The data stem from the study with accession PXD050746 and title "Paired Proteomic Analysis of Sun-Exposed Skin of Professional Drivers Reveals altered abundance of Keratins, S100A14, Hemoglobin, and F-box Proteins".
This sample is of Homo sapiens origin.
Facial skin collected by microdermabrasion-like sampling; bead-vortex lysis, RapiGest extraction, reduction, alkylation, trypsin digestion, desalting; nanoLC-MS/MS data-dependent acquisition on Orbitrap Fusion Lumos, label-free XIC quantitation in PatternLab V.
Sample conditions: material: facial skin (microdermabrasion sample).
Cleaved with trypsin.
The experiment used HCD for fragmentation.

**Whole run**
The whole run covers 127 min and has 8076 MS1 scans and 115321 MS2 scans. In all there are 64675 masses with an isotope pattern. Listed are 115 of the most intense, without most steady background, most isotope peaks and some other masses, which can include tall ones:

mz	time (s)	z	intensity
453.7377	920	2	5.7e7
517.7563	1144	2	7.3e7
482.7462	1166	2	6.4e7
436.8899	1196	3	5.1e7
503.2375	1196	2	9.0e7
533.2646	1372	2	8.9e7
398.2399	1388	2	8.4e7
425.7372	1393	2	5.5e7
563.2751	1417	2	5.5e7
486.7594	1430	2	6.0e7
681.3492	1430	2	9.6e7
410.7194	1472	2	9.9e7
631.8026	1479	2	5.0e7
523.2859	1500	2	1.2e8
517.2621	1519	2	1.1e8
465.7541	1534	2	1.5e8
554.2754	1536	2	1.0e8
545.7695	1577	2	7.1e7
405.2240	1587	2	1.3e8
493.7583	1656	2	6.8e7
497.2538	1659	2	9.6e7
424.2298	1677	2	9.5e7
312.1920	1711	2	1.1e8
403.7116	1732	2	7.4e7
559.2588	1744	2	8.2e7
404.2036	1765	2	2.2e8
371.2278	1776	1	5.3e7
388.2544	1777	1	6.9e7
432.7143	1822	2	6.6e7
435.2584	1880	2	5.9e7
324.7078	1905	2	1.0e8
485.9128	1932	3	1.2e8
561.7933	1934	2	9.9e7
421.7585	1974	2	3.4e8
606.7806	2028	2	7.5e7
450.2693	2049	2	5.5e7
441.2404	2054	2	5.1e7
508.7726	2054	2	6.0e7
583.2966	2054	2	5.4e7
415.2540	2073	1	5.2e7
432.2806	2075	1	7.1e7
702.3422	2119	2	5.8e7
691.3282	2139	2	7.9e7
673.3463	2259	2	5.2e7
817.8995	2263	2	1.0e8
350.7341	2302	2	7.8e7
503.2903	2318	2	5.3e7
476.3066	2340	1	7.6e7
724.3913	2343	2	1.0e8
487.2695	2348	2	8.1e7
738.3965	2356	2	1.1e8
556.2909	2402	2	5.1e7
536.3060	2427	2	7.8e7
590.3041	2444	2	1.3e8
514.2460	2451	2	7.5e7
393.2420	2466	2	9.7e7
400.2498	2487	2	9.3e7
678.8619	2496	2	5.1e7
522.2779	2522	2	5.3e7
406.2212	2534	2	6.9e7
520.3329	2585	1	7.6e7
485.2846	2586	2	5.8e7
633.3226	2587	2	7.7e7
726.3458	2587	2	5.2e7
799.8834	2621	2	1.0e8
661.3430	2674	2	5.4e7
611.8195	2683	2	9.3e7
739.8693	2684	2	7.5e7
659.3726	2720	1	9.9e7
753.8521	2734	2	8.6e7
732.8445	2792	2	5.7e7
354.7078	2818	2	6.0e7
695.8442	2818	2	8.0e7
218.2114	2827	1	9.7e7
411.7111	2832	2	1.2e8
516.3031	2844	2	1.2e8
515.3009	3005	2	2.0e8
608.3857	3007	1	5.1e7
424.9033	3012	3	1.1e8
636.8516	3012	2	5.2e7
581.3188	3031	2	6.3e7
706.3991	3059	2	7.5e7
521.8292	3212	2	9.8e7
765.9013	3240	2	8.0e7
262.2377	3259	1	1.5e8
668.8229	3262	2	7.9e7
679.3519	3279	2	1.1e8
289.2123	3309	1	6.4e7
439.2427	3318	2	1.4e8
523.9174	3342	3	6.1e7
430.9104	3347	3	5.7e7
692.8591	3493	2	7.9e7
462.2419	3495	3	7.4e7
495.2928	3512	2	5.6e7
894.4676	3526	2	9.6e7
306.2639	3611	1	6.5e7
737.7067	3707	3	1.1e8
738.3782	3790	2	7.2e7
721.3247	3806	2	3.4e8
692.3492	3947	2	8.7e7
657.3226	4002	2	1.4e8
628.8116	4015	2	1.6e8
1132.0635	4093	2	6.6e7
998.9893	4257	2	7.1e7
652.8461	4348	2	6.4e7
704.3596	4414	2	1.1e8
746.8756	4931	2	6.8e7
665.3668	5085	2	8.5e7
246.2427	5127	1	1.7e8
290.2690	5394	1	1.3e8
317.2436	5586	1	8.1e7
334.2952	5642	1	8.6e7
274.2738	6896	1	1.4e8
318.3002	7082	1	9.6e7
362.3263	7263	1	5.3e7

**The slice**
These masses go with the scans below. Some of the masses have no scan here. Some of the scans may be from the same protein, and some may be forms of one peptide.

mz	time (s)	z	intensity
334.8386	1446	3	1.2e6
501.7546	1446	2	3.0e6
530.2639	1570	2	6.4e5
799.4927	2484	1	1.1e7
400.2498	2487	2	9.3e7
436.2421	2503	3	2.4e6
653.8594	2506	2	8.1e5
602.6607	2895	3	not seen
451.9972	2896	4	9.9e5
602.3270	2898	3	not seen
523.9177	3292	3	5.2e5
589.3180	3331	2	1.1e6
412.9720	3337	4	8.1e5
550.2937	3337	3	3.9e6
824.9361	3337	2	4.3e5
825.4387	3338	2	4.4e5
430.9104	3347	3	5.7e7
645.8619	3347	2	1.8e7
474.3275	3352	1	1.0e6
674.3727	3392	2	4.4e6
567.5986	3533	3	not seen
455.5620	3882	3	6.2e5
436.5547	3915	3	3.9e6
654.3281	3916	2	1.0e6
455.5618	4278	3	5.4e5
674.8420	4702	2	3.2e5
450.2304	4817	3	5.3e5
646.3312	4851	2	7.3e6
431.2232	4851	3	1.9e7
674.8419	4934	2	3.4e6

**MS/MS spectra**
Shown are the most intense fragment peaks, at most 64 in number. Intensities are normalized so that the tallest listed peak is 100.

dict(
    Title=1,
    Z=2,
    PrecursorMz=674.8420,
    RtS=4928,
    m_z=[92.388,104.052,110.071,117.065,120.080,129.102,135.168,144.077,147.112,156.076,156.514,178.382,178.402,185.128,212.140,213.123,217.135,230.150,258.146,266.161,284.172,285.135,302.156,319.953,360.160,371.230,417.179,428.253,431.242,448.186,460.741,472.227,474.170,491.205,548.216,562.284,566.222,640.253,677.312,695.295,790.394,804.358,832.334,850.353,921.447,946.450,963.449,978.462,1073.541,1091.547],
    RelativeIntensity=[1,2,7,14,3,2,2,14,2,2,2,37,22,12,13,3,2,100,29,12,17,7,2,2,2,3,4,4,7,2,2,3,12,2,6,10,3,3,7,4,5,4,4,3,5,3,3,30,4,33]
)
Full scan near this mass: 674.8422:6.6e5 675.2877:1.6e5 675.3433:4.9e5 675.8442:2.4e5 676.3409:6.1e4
Fragment ions: y1 147.112, y2 284.172, y3 431.242, y4 562.284, y5 677.312, y6 790.394, y7 921.447, y8 978.462, y9 1091.547, b2 258.146, b3 371.230, b4 428.253, y1-H2O 129.102, y2-H2O 266.161, y9-H2O 1073.541, a1 117.065, a2 230.150, internal-FH 285.135, internal-IGM 302.156, internal-MID 360.160, internal-GMID 417.179, internal-MIDM 491.205, imm M 104.052, imm H 110.071, imm F 120.080
Best match: (cam)-SIIGMIDMFHK
Posterior probability: 65%
From: Protein S100-A7 (S100A7, P31151) (or a close relative), if the peptide is right

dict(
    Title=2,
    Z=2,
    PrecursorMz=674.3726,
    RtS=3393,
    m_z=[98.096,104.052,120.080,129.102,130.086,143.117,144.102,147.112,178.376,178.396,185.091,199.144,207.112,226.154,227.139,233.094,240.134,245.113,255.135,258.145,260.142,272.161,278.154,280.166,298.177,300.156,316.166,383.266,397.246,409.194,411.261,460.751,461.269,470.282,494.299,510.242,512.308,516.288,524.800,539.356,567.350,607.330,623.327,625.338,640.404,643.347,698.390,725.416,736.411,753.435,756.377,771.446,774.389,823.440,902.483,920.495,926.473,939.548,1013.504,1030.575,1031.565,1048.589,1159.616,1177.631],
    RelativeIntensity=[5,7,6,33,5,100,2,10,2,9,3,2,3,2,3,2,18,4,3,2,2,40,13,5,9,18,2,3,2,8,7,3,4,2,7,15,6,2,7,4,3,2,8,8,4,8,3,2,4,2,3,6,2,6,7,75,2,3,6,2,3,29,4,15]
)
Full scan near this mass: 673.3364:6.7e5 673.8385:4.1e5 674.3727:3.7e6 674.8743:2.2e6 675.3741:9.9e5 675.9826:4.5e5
Fragment ions: y1 147.112, y2 278.154, y3 409.194, y4 510.242, y5 623.327, y6 736.411, y7 823.440, y8 920.495, y8++ 460.751, y9 1048.589, y9++ 524.800, y10 1177.631, b2 300.156, b6 725.416, b8 939.548, b8++ 470.282, y1-H2O 129.102, y1-NH3 130.086, y2-H2O 260.142, y8-H2O 902.483, y9-H2O 1030.575, y9-NH3 1031.565, y9-NH3++ 516.288, y10-H2O 1159.616, b8-H2O++ 461.269, a1 143.117, a2 272.161, internal-PS 185.091, internal-KP 226.154, internal-TM 233.094, internal-EK-H2O 240.134, internal-EK 258.145, internal-PSL-H2O 280.166, internal-PSL 298.177, internal-PSLL 411.261, internal-PSLLT 512.308, internal-PSLLTM 643.347, imm M 104.052
Best match: (cam)-IEKPSLLTMMK
Posterior probability: 80%
From: Protein S100-A7 (S100A7, P31151) (or a close relative), if the peptide is right

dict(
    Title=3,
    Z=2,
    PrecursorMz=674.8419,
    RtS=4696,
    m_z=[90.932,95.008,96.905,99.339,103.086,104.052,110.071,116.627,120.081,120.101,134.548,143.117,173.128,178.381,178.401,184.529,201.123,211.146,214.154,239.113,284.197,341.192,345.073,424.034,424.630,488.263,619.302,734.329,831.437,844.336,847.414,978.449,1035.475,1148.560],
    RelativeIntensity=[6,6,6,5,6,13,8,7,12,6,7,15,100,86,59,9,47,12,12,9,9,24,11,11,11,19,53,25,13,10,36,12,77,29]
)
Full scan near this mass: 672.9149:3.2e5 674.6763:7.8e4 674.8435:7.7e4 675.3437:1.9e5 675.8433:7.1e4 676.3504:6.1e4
Fragment ions: y2 341.192, y3 488.263, y4 619.302, y5 734.329, y6 847.414, y7 978.449, y8 1035.475, y9 1148.560, b2 201.123, a2 173.128, internal-IIG 284.197, imm M 104.052, imm H 110.071, imm F 120.081
Best match: SIIGMIDMFH(cam)K
Posterior probability: 75%
From: Protein S100-A7 (S100A7, P31151) (or a close relative), if the peptide is right

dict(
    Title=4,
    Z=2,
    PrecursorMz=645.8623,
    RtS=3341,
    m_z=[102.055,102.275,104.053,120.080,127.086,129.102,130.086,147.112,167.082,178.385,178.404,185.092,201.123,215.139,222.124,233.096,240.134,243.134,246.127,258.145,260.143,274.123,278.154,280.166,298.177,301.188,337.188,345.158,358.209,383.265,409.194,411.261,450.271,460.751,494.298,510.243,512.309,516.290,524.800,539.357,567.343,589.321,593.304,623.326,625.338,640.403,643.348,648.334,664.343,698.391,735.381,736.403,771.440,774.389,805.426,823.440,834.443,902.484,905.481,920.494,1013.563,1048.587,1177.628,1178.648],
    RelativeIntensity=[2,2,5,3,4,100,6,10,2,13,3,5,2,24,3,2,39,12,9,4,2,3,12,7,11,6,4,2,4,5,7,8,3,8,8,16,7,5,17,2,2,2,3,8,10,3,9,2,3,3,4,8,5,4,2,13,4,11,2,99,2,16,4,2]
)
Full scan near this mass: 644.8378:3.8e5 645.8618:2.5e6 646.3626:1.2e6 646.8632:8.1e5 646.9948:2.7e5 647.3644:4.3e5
Fragment ions: y1 147.112, y2 278.154, y3 409.194, y4 510.243, y5 623.326, y6 736.403, y7 823.440, y8 920.494, y8++ 460.751, y9 1048.587, y9++ 524.800, y10 1177.628, y10++ 589.321, b2 243.134, b9 1013.563, y1-H2O 129.102, y1-NH3 130.086, y2-H2O 260.143, y7-H2O 805.426, y8-H2O 902.484, y9-NH3++ 516.290, b4-H2O 450.271, a2 215.139, internal-PS-H2O 167.082, internal-PS 185.092, internal-SL 201.123, internal-TM 233.096, internal-EK-H2O 240.134, internal-EK 258.145, internal-PSL-H2O 280.166, internal-PSL 298.177, internal-PSLL 411.261, internal-PSLLT 512.309, internal-PSLLTM 643.348, imm E 102.055, imm M 104.053
Best match: IEKPSLLTMMK
Posterior probability: 99%
From: Protein S100-A7 (S100A7, P31151) (or a close relative)

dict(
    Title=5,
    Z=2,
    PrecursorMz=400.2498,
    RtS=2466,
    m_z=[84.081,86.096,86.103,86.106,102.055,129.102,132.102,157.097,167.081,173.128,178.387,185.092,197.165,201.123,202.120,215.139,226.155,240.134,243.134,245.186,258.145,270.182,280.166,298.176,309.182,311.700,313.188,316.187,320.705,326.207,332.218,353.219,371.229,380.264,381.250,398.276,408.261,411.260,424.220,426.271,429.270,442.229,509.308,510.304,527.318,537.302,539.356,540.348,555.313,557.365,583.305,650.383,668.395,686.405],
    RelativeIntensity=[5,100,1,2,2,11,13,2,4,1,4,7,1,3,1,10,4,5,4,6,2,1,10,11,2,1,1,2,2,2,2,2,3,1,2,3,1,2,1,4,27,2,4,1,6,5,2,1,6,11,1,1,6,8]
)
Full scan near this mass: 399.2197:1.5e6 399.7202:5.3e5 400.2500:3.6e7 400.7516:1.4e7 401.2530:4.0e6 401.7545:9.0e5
Relative to scan 4, this peptide measures about 491.23 Da lighter. Recurring here: scan 4's b2. Shifted by that mass: that scan's y5 to 132.102 (y1 here), y6 to 245.186 (y2 here), y7 to 332.218 (y3 here), y8 to 429.270 (y4 here), y9 to 557.365 (y5 here).
Fragment ions: y1 132.102, y2 245.186, y3 332.218, y4 429.270, y5 557.365, y6 686.405, b2 243.134, b3 371.229, b5 555.313, b6 668.395, y4-H2O 411.260, y5-H2O 539.356, y5-H2O++ 270.182, b3-H2O 353.219, b5-H2O 537.302, b6-H2O 650.383, a2 215.139, a5 527.318, internal-PS-CO 157.097, internal-PS-H2O 167.081, internal-SL-CO 173.128, internal-PS 185.092, internal-SL 201.123, internal-KP 226.155, internal-EK-H2O 240.134, internal-EK 258.145, internal-PSL-H2O 280.166, internal-PSL 298.176, internal-KPS 313.188, internal-KPSL 426.271, internal-EKPS 442.229, imm K-NH3 84.081, imm L/I 86.096, imm E 102.055
Best match: IEKPSLL
Posterior probability: 90%
Alternatives: LEKPSLL 5%
From: Protein S100-A7 (S100A7, P31151) (or a close relative)

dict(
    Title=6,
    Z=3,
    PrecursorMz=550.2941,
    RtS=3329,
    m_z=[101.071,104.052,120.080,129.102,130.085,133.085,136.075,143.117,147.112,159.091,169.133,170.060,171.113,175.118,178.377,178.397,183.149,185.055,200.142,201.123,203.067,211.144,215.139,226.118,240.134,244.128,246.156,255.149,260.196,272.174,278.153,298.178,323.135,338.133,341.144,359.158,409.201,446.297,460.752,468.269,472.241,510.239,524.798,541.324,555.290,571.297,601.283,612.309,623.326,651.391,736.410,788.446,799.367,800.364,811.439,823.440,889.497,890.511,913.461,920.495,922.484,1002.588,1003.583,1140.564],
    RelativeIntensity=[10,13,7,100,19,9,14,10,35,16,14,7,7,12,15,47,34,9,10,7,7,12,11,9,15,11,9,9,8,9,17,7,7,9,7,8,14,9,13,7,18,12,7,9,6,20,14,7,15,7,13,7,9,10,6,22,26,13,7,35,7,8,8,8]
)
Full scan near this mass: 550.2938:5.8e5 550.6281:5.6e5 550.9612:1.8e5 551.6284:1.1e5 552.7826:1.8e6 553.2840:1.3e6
Compared with scan 4, the neutral mass is about 358.15 Da heavier. The peaks in common include that scan's y2, y4, y5, y6, y7, y8, y8++ and y9++. Moved by the same mass: that scan's b2 to 601.283 (b5 here).
Fragment ions: y1 147.112, y2 278.153, y4 510.239, y5 623.326, y6 736.410, y7 823.440, y8 920.495, y8++ 460.752, y9++ 524.798, b3 359.158, b4 472.241, b5 601.283, b8 913.461, y1-H2O 129.102, y1-NH3 130.085, b3-H2O 341.144, a2 203.067, internal-PSL 298.178, imm M 104.052
Best match: DDKIEKPSLLTMMK
Posterior probability: 98%
From: Protein S100-A7 (S100A7, P31151)

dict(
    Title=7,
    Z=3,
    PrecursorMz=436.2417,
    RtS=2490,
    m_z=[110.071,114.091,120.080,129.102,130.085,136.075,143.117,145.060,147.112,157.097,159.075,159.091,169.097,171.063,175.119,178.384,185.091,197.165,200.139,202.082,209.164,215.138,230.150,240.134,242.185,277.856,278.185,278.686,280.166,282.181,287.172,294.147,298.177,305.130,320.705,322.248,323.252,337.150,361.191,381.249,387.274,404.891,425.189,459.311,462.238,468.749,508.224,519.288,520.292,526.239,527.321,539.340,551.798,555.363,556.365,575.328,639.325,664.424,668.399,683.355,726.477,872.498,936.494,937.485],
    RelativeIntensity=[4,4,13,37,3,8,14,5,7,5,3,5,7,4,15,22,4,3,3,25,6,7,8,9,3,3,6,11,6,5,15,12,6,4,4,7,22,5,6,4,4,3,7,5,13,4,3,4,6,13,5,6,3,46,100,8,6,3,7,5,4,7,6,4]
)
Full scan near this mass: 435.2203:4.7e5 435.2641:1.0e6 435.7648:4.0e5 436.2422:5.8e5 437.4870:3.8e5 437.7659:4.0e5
Compared with scan 4, the neutral mass is about 15.99 Da heavier. Recurring here: scan 4's y1. Shifted by that mass: scan 4's y2 to 294.147, y3 to 425.189, y4 to 526.239, y5 to 639.325, y8 to 936.494.
Fragment ions: y1 147.112, y2 294.147, y3 425.189, y4 526.239, y5 639.325, y8 936.494, y8++ 468.749, b6 668.399, y1-H2O 129.102, y1-NH3 130.085, y2-CH4SO 230.150, y3-CH4SO 361.191, y4-CH4SO 462.238, y4-H2O 508.224, y8-CH4SO 872.498, a2 215.138
Best match: IEKPSLLTMM(ox)K
Posterior probability: 85%
From: Protein S100-A7 (S100A7, P31151) (or a close relative)

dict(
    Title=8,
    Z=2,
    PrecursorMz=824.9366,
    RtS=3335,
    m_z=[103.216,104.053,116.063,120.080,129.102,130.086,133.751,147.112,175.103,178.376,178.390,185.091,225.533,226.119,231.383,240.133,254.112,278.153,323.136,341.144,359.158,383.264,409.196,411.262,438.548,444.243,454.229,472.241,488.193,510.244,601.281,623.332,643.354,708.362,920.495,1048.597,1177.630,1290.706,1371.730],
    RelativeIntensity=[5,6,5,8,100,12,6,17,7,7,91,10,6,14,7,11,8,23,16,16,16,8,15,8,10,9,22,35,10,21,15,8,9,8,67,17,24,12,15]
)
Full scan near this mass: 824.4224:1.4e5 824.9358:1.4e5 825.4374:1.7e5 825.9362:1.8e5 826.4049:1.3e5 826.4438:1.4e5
Same neutral mass as scan 6, in a different charge state and at about the same time. The peaks in common include that scan's b3, b4, b5, y1, y2, y4, y5 and y8.
Fragment ions: y1 147.112, y2 278.153, y3 409.196, y4 510.244, y5 623.332, y8 920.495, y9 1048.597, y10 1177.630, y11 1290.706, b3 359.158, b4 472.241, b5 601.281, b12 1371.730, y1-H2O 129.102, y1-NH3 130.086, b3-H2O 341.144, b4-H2O 454.229, a4 444.243, internal-PS 185.091, internal-PSLL 411.262, internal-PSLLTM 643.354, imm M 104.053
Best match: DDKIEKPSLLTMMK
Posterior probability: 99%
From: Protein S100-A7 (S100A7, P31151)

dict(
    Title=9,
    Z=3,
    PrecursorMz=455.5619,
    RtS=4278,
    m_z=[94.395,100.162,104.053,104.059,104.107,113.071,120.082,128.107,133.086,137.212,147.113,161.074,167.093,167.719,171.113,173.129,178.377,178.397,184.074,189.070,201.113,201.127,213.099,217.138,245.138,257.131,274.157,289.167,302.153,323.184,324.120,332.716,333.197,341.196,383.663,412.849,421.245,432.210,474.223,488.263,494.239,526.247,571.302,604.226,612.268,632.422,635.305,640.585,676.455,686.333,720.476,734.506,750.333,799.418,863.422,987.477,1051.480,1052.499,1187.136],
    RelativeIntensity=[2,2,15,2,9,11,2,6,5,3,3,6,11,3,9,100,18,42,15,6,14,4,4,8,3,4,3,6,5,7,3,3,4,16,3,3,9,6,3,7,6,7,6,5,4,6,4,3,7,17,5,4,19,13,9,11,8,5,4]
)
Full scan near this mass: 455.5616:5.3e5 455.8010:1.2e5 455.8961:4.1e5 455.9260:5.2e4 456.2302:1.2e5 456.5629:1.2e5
Fragment ions: y1 147.113, y2 341.196, y3 488.263, y4 635.305, y5 750.333, y6 863.422, y6++ 432.210, y8 1051.480, y8++ 526.247, b2 201.127, y2-H2O 323.184, y4-CH4SO 571.302, y5-CH4SO 686.333, y6-CH4SO 799.418, y8-CH4SO 987.477, a2 173.129, internal-DM(ox)FH(cam) 604.226, imm M 104.053, imm F 120.082
Best match: SIIGMIDM(ox)FH(cam)K
Posterior probability: 90%
From: Protein S100-A7 (S100A7, P31151) (or a close relative)

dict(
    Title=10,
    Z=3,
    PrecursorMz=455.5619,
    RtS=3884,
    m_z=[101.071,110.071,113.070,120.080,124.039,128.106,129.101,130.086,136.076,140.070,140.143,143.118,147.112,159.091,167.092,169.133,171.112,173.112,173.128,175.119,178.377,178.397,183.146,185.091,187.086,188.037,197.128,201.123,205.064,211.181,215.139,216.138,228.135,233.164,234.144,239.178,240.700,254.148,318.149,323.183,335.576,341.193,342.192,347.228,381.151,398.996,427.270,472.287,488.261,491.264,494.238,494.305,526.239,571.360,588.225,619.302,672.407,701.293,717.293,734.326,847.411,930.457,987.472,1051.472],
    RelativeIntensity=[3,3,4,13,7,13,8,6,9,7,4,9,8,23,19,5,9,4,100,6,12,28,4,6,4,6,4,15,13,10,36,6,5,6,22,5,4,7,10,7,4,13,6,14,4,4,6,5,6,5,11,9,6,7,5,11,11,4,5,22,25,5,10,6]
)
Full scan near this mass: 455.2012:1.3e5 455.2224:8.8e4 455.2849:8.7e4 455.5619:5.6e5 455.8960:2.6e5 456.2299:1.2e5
The same precursor as scan 9, but 7 min earlier. A modification may sit on another residue here, which would move the fragments between the two sites. Shared peaks include that scan's b2, y1, y2, y3, y8 and y8++.
Fragment ions: y1 147.112, y2 341.193, y3 488.261, y4 619.302, y5 734.326, y6 847.411, y8 1051.472, y8++ 526.239, b2 201.123, y1-H2O 129.101, y1-NH3 130.086, y2-H2O 323.183, y5-NH3 717.293, y8-CH4SO 987.472, y8-CH4SO++ 494.238, a2 173.128, internal-IGM(ox) 318.149, internal-DMFH(cam) 588.225, imm H 110.071, imm F 120.080
Best match: SIIGM(ox)IDMFH(cam)K
Posterior probability: 90%
From: Protein S100-A7 (S100A7, P31151) (or a close relative)

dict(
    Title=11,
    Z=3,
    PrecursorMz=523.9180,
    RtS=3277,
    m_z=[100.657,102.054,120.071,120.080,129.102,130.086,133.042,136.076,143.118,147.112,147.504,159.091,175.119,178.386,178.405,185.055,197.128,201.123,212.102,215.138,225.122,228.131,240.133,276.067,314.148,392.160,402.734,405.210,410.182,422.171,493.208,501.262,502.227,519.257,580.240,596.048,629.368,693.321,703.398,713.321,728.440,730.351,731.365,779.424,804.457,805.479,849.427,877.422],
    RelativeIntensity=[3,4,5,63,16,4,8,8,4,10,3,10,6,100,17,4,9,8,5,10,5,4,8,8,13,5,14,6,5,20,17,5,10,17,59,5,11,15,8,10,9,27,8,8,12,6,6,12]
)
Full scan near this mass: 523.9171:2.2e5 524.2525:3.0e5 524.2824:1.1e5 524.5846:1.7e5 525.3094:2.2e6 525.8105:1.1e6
Fragment ions: y1 147.112, y3 422.171, y4 493.208, y5 580.240, y6 693.321, b4 519.257, b6 730.351, b7 877.422, y1-H2O 129.102, y1-NH3 130.086, b2-H2O 240.133, b4-NH3 502.227, b6-NH3 713.321, a7 849.427, internal-LS 201.123, internal-PN 212.102, internal-C(cam)D 276.067, imm E 102.054, imm F 120.080, imm C(cam) 133.042
Best match: KENFPNFLSAC(cam)DK
Posterior probability: 99%
From: Protein S100-A7 (S100A7, P31151) (or a close relative)

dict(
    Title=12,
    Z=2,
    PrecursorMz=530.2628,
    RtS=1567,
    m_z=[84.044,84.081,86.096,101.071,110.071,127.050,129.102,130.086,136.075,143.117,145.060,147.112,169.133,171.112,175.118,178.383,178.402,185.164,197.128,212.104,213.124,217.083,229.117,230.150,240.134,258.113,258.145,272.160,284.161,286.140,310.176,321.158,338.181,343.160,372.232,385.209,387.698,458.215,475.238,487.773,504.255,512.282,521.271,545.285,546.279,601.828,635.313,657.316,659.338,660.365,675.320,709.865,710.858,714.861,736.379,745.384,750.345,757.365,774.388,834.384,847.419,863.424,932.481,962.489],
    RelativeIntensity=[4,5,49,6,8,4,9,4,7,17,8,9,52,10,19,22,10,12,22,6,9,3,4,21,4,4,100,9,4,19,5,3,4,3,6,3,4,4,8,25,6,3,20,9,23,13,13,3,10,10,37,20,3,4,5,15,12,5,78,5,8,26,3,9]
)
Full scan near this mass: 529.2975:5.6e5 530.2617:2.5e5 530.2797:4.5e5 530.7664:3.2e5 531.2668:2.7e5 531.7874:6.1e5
Fragment ions: y1 175.118, y2 338.181, y3 475.238, y4 546.279, y5 675.320, y6 774.388, y6++ 387.698, b2 286.140, b3 385.209, y2-NH3 321.158, y3-NH3 458.215, y5-H2O 657.316, y6-NH3 757.365, a1 145.060, a2 258.145, internal-VE 229.117, imm E-H2O 84.044, imm L/I 86.096, imm H 110.071, imm Y 136.075
Best match: (cam)-DIVEAHYR
Posterior probability: 50%
Alternatives: D(cam)IVEAHYR 20%
From: Glutamine synthetase (GLUL, P15104), if the peptide is right

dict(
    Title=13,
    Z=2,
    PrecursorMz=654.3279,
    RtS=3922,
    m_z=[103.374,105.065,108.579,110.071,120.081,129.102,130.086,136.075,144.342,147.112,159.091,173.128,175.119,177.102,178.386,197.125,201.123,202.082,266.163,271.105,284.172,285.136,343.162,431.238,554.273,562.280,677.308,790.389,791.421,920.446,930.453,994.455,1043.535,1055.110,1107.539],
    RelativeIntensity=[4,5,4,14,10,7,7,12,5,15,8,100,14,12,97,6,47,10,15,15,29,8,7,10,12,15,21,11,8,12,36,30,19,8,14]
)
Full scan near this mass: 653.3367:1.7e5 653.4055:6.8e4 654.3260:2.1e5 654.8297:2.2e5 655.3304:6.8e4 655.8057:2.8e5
Against scan 9, the neutral mass is about 57.02 Da lighter. The peaks in common include scan 9's b2 and y1. Moved by the same mass: scan 9's y2 to 284.172, y3 to 431.238, y8 to 994.455.
Fragment ions: y1 147.112, y2 284.172, y3 431.238, y4 562.280, y5 677.308, y6 790.389, y8 994.455, y9 1107.539, y9++ 554.273, b2 201.123, y1-H2O 129.102, y1-NH3 130.086, y2-H2O 266.163, y8-CH4SO 930.453, y9-CH4SO 1043.535, a2 173.128, internal-FH 285.136, imm H 110.071, imm F 120.081
Best match: SIIGM(ox)IDMFHK
Posterior probability: 99%
From: Protein S100-A7 (S100A7, P31151) (or a close relative)

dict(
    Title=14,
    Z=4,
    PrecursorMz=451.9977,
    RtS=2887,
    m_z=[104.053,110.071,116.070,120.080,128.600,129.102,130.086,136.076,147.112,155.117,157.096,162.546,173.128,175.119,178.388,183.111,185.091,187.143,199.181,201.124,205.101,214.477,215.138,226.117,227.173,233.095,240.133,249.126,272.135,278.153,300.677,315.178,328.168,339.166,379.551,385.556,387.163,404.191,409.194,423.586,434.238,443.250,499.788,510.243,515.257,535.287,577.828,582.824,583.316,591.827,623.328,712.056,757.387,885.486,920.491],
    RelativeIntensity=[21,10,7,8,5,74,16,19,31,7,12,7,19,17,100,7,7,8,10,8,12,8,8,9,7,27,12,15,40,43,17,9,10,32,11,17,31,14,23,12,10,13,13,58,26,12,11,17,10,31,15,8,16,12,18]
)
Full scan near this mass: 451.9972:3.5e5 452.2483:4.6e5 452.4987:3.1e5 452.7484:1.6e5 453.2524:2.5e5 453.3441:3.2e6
Relative to scan 6, this peptide measures about 156.10 Da heavier. Shared peaks include scan 6's y1, y2, y4, y5 and y8. Moved by the same mass: that scan's b3 to 515.257 (b4 here), b5 to 757.387 (b6 here).
Fragment ions: y1 147.112, y2 278.153, y3 409.194, y3++ 205.101, y4 510.243, y5 623.328, y8 920.491, b2 272.135, b3 387.163, b4 515.257, b6 757.387, b7 885.486, b7++ 443.250, b9++ 535.287, b10++ 591.827, y1-H2O 129.102, y1-NH3 130.086, b4-H2O++ 249.126, b7-H2O++ 434.238, b10-H2O++ 582.824, b10-NH3++ 583.316, internal-PS-CO 157.096, internal-SL-CO 173.128, internal-SL-H2O 183.111, internal-PS 185.091, internal-LT-CO 187.143, internal-SL 201.124, internal-LT 215.138, internal-TM 233.095, imm M 104.053
Best match: RDDKIEKPSLLTMMK
Posterior probability: 99%
From: Protein S100-A7 (S100A7, P31151)

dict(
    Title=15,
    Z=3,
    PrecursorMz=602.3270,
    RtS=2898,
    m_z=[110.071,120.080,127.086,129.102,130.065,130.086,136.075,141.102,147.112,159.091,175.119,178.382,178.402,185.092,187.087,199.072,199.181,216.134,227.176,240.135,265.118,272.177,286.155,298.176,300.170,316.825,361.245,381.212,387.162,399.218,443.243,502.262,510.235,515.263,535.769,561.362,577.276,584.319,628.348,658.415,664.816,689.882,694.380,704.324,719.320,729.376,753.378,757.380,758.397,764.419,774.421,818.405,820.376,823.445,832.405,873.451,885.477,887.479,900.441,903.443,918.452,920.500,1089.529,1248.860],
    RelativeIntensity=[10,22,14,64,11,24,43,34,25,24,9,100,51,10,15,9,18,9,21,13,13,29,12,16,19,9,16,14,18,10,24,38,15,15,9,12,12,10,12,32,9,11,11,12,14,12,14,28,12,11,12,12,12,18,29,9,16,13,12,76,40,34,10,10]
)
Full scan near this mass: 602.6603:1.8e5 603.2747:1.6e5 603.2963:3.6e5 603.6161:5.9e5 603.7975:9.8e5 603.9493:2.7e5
Same neutral mass as scan 14, at another charge and at about the same time. The peaks in common include that scan's b3, b4, b6, b7, b7++, y1, y4 and y8.
Fragment ions: y1 147.112, y4 510.235, y7 823.445, y8 920.500, b3 387.162, b4 515.263, b5 628.348, b6 757.380, b7 885.477, b7++ 443.243, b13++ 764.419, y1-H2O 129.102, y1-NH3 130.086, b12-H2O++ 689.882
Best match: RDDKIEKPSLLTMMK
Posterior probability: 99%
From: Protein S100-A7 (S100A7, P31151)

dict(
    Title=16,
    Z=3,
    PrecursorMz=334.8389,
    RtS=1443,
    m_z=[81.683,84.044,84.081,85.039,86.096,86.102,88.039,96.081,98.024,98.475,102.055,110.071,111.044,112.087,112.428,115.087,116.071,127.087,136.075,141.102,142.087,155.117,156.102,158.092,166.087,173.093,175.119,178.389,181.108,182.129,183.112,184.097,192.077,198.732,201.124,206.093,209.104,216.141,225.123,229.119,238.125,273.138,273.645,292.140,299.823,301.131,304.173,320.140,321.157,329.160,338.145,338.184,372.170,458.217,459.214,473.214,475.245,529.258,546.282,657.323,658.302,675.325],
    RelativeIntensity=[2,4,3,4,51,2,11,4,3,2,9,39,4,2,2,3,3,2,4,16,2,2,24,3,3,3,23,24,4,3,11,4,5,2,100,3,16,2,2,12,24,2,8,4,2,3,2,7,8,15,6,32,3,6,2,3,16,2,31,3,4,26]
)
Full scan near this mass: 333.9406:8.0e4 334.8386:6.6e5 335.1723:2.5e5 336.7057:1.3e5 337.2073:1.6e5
Fragment ions: y1 175.119, y2 338.184, y3 475.245, y3++ 238.125, y4 546.282, y4++ 273.645, y5 675.325, b2 229.119, y1-NH3 158.092, y2-NH3 321.157, y3-NH3 458.217, y4-NH3 529.258, y5-H2O 657.323, y5-NH3 658.302, a1 88.039, a2 201.124, parent-NH3+++ 329.160, internal-AH-CO 181.108, internal-AH 209.104, internal-HY-CO 273.138, internal-HY 301.131, internal-EAH-H2O 320.140, internal-EAH 338.145, internal-AHY 372.170, imm E-H2O 84.044, imm L/I 86.096, imm E 102.055, imm H 110.071, imm R-NH3 112.087, imm Y 136.075
Best match: DIVEAHYR
Posterior probability: 99%
From: Glutamine synthetase (GLUL, P15104)

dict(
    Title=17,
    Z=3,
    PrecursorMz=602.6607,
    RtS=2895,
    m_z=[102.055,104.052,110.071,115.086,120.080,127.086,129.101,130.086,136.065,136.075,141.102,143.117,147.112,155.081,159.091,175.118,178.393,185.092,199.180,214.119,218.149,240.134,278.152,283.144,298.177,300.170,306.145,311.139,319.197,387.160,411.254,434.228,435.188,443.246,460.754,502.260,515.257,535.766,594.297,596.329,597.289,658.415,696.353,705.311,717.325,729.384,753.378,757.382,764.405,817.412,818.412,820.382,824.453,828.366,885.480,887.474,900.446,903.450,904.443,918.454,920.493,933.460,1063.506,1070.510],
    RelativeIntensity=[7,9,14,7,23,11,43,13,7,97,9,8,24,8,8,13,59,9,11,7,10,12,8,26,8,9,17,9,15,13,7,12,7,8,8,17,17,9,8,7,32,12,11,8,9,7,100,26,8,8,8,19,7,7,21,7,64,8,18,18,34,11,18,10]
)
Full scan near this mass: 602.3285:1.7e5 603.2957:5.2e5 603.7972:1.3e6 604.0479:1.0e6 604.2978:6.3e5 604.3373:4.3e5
Fragment ions: y1 147.112, y2 278.152, y8 920.493, y8++ 460.754, b3 387.160, b4 515.257, b6 757.382, b7 885.480, b7++ 443.246, b13++ 764.405, y1-H2O 129.101, y1-NH3 130.086, y8-NH3 903.450, a6 729.384, parent-H2O+++ 596.329, imm E 102.055, imm M 104.052
Best match: RDDKIEKPSLLTMMK isolated at M+1
Posterior probability: 85%
From: Protein S100-A7 (S100A7, P31151)

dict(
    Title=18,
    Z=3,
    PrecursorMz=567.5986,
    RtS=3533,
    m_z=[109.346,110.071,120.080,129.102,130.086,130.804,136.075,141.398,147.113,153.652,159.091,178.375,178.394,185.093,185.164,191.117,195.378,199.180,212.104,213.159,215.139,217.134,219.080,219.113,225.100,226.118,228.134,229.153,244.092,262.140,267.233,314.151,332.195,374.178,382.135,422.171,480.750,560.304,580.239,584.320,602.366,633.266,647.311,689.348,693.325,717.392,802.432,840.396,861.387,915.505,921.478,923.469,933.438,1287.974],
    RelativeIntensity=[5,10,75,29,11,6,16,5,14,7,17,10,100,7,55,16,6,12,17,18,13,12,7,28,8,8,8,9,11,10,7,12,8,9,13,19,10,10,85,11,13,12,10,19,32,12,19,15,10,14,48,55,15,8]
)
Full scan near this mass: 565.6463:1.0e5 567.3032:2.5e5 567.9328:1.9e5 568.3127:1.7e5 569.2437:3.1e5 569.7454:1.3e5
Compared with scan 11, this peptide measures about 131.04 Da heavier. Shared peaks include scan 11's y1, y3, y5 and y6. Moved by the same mass: scan 11's b6 to 861.387 (b7 here).
Fragment ions: y1 147.113, y2 262.140, y3 422.171, y5 580.239, y6 693.325, y7 840.396, b6++ 374.178, b7 861.387, y1-H2O 129.102, y1-NH3 130.086, b5-NH3 633.266, imm F 120.080
Best match: MKENFPNFLSAC(cam)DK
Posterior probability: 99%
From: Protein S100-A7 (S100A7, P31151) (or a close relative)

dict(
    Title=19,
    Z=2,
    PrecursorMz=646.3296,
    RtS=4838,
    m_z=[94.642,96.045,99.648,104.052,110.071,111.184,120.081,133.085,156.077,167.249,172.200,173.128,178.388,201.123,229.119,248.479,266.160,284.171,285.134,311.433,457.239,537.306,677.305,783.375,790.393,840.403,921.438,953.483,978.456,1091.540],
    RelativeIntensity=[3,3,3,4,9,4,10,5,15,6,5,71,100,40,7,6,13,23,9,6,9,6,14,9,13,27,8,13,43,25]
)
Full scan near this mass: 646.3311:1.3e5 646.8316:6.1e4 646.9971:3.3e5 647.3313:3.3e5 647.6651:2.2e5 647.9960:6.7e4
Compared with scan 13, this peptide measures about 16.00 Da lighter. Recurring here: that scan's b2, y2, y5 and y6. Shifted by that mass: that scan's y8 to 978.456, y9 to 1091.540.
Fragment ions: y2 284.171, y5 677.305, y6 790.393, y7 921.438, y8 978.456, y9 1091.540, b2 201.123, y2-H2O 266.160, a2 173.128, internal-ID 229.119, internal-FH 285.134, imm M 104.052, imm H 110.071, imm F 120.081
Best match: SIIGMIDMFHK
Posterior probability: 99%
From: Protein S100-A7 (S100A7, P31151) (or a close relative)

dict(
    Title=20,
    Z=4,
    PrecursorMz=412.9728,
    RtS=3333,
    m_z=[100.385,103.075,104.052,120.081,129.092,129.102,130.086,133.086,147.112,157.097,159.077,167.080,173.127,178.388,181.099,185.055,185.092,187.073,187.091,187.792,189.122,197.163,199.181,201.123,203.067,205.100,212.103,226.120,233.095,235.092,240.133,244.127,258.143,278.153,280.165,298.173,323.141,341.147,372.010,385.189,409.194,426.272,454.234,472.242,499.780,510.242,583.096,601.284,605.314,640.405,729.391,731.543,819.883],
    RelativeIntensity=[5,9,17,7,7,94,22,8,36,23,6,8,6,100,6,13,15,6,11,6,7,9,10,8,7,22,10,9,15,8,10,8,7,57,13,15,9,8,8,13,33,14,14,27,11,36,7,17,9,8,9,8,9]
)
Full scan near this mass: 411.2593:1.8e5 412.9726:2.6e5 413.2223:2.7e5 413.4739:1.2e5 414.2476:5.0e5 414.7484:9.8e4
The same neutral mass as scan 6, at another charge and at about the same time. The peaks in common include that scan's b4, b5, y1, y2 and y4.
Fragment ions: y1 147.112, y2 278.153, y3 409.194, y3++ 205.100, y4 510.242, b4 472.242, b5 601.284, y1-H2O 129.102, y1-NH3 130.086, y5-H2O 605.314, b3-H2O 341.147, b4-H2O 454.234, a2 203.067, internal-KPSL 426.272, imm M 104.052
Best match: DDKIEKPSLLTMMK
Posterior probability: 99%
From: Protein S100-A7 (S100A7, P31151)

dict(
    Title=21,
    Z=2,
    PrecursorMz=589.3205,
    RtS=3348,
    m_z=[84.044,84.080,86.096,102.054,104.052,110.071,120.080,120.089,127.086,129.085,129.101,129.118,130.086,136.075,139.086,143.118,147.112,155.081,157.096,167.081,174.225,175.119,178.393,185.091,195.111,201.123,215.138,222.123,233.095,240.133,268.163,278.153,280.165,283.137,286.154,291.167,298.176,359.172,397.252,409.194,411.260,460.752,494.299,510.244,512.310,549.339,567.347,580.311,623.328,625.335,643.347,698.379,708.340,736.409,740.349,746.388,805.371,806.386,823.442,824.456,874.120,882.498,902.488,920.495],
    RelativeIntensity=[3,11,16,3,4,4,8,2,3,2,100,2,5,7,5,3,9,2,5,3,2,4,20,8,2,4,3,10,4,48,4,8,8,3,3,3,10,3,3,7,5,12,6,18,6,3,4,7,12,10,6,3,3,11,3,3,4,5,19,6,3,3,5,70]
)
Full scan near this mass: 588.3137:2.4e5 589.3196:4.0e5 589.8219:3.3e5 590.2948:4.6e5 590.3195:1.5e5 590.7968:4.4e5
Compared with scan 4, the neutral mass is about 113.08 Da lighter. The peaks in common include that scan's y2, y3, y4, y5, y6, y7, y8 and y8++.
Fragment ions: y1 147.112, y2 278.153, y3 409.194, y4 510.244, y5 623.328, y6 736.409, y7 823.442, y8 920.495, y8++ 460.752, y1-H2O 129.101, y1-NH3 130.086, y8-H2O 902.488, b2-H2O 240.133, a1 102.054, parent-H2O++ 580.311, internal-PS-CO 157.096, internal-PS-H2O 167.081, internal-PS 185.091, internal-SL 201.123, internal-LT 215.138, internal-TM 233.095, internal-PSL-H2O 280.165, internal-PSL 298.176, internal-PSLL 411.260, internal-PSLLT 512.310, internal-PSLLTM 643.347, imm E-H2O 84.044, imm K-NH3 84.080, imm L/I 86.096, imm M 104.052
Best match: EKPSLLTMMK
Posterior probability: 99%
From: Protein S100-A7 (S100A7, P31151) (or a close relative)

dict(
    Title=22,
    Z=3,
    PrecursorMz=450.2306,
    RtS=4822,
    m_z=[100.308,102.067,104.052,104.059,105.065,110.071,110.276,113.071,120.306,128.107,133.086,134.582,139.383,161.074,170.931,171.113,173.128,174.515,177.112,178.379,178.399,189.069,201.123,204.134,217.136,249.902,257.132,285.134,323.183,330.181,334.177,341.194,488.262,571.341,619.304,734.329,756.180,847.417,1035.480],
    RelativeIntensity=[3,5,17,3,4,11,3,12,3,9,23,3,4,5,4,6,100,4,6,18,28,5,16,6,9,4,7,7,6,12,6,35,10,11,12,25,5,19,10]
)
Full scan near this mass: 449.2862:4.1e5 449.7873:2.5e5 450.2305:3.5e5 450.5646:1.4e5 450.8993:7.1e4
Fragment ions: y2 341.194, y3 488.262, y4 619.304, y5 734.329, y6 847.417, y8 1035.480, b2 201.123, y2-H2O 323.183, a2 173.128, internal-GM-CO 161.074, internal-IG 171.113, internal-GM 189.069, imm M 104.052, imm H 110.071
Best match: SIIGMIDMFH(cam)K
Posterior probability: 40%
Alternatives: SIIGMIDMFHK(cam) 35%
From: Protein S100-A7 (S100A7, P31151) (or a close relative), if the peptide is right

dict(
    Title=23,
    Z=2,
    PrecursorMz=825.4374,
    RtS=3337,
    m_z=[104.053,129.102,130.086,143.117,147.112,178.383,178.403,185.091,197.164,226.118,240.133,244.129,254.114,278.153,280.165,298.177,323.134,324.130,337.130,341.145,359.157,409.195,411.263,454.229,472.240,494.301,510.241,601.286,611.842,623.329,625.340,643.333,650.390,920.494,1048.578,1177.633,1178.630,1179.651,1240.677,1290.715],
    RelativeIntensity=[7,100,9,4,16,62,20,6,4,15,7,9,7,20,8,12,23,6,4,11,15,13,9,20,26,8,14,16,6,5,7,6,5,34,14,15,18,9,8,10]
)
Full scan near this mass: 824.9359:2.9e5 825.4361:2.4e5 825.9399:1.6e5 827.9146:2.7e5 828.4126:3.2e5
Fragment ions: y1 147.112, y2 278.153, y3 409.195, y4 510.241, y5 623.329, y8 920.494, y10 1177.633, y11 1290.715, b3 359.157, b4 472.240, b5 601.286, b11 1240.677, y1-H2O 129.102, y1-NH3 130.086, b3-H2O 341.145, b4-H2O 454.229, b11-H2O++ 611.842, internal-PS 185.091, internal-DK 244.129, internal-PSL-H2O 280.165, internal-PSL 298.177, internal-PSLL 411.263, imm M 104.053, y10 isotope 1178.630
Best match: DDKIEKPSLLTMMK isolated at M+1
Posterior probability: 99%
From: Protein S100-A7 (S100A7, P31151)

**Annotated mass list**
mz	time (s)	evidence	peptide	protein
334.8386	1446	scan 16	DIVEAHYR	GLUL
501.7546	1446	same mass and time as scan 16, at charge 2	DIVEAHYR	GLUL
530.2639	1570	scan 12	(cam)-DIVEAHYR (only a guess)	GLUL, if the peptide is right
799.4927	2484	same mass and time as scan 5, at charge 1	IEKPSLL	S100A7 (or a close relative)
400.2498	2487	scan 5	IEKPSLL	S100A7 (or a close relative)
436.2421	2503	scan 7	IEKPSLLTMM(ox)K	S100A7 (or a close relative)
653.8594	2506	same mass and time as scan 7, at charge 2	IEKPSLLTMM(ox)K	S100A7 (or a close relative)
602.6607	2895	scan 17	RDDKIEKPSLLTMMK isolated at M+1	S100A7
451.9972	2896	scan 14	RDDKIEKPSLLTMMK	S100A7
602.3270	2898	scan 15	RDDKIEKPSLLTMMK	S100A7
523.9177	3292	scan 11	KENFPNFLSAC(cam)DK	S100A7 (or a close relative)
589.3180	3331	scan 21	EKPSLLTMMK	S100A7 (or a close relative)
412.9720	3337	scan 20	DDKIEKPSLLTMMK	S100A7
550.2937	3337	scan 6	DDKIEKPSLLTMMK	S100A7
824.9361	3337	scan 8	DDKIEKPSLLTMMK	S100A7
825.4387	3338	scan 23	DDKIEKPSLLTMMK isolated at M+1	S100A7
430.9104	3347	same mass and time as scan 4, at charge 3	IEKPSLLTMMK	S100A7 (or a close relative)
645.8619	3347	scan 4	IEKPSLLTMMK	S100A7 (or a close relative)
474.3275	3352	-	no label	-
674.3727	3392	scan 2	(cam)-IEKPSLLTMMK (uncertain)	S100A7 (or a close relative), if the peptide is right
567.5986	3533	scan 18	MKENFPNFLSAC(cam)DK	S100A7 (or a close relative)
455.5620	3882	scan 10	SIIGM(ox)IDMFH(cam)K	S100A7 (or a close relative)
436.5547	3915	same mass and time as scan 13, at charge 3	SIIGM(ox)IDMFHK	S100A7 (or a close relative)
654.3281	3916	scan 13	SIIGM(ox)IDMFHK	S100A7 (or a close relative)
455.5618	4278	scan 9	SIIGMIDM(ox)FH(cam)K	S100A7 (or a close relative)
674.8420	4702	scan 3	SIIGMIDMFH(cam)K (uncertain)	S100A7 (or a close relative), if the peptide is right
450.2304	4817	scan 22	SIIGMIDMFH(cam)K (only a guess)	S100A7 (or a close relative), if the peptide is right
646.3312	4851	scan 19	SIIGMIDMFHK	S100A7 (or a close relative)
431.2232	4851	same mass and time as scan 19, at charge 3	SIIGMIDMFHK	S100A7 (or a close relative)
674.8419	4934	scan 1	(cam)-SIIGMIDMFHK (uncertain)	S100A7 (or a close relative), if the peptide is right

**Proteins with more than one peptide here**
- Scans 4, 5, 6, 7, 8, 9, 10, 11, 13, 14, 15, 17, 18, 19, 20, 21 and 23: 8 peptides of Protein S100-A7 (S100A7, P31151). These scans cover residues 9-19 and 23-49 of its 101 residues. 6 of the peptides could also come from a close relative. Scans 1, 2, 3 and 22 may belong here too.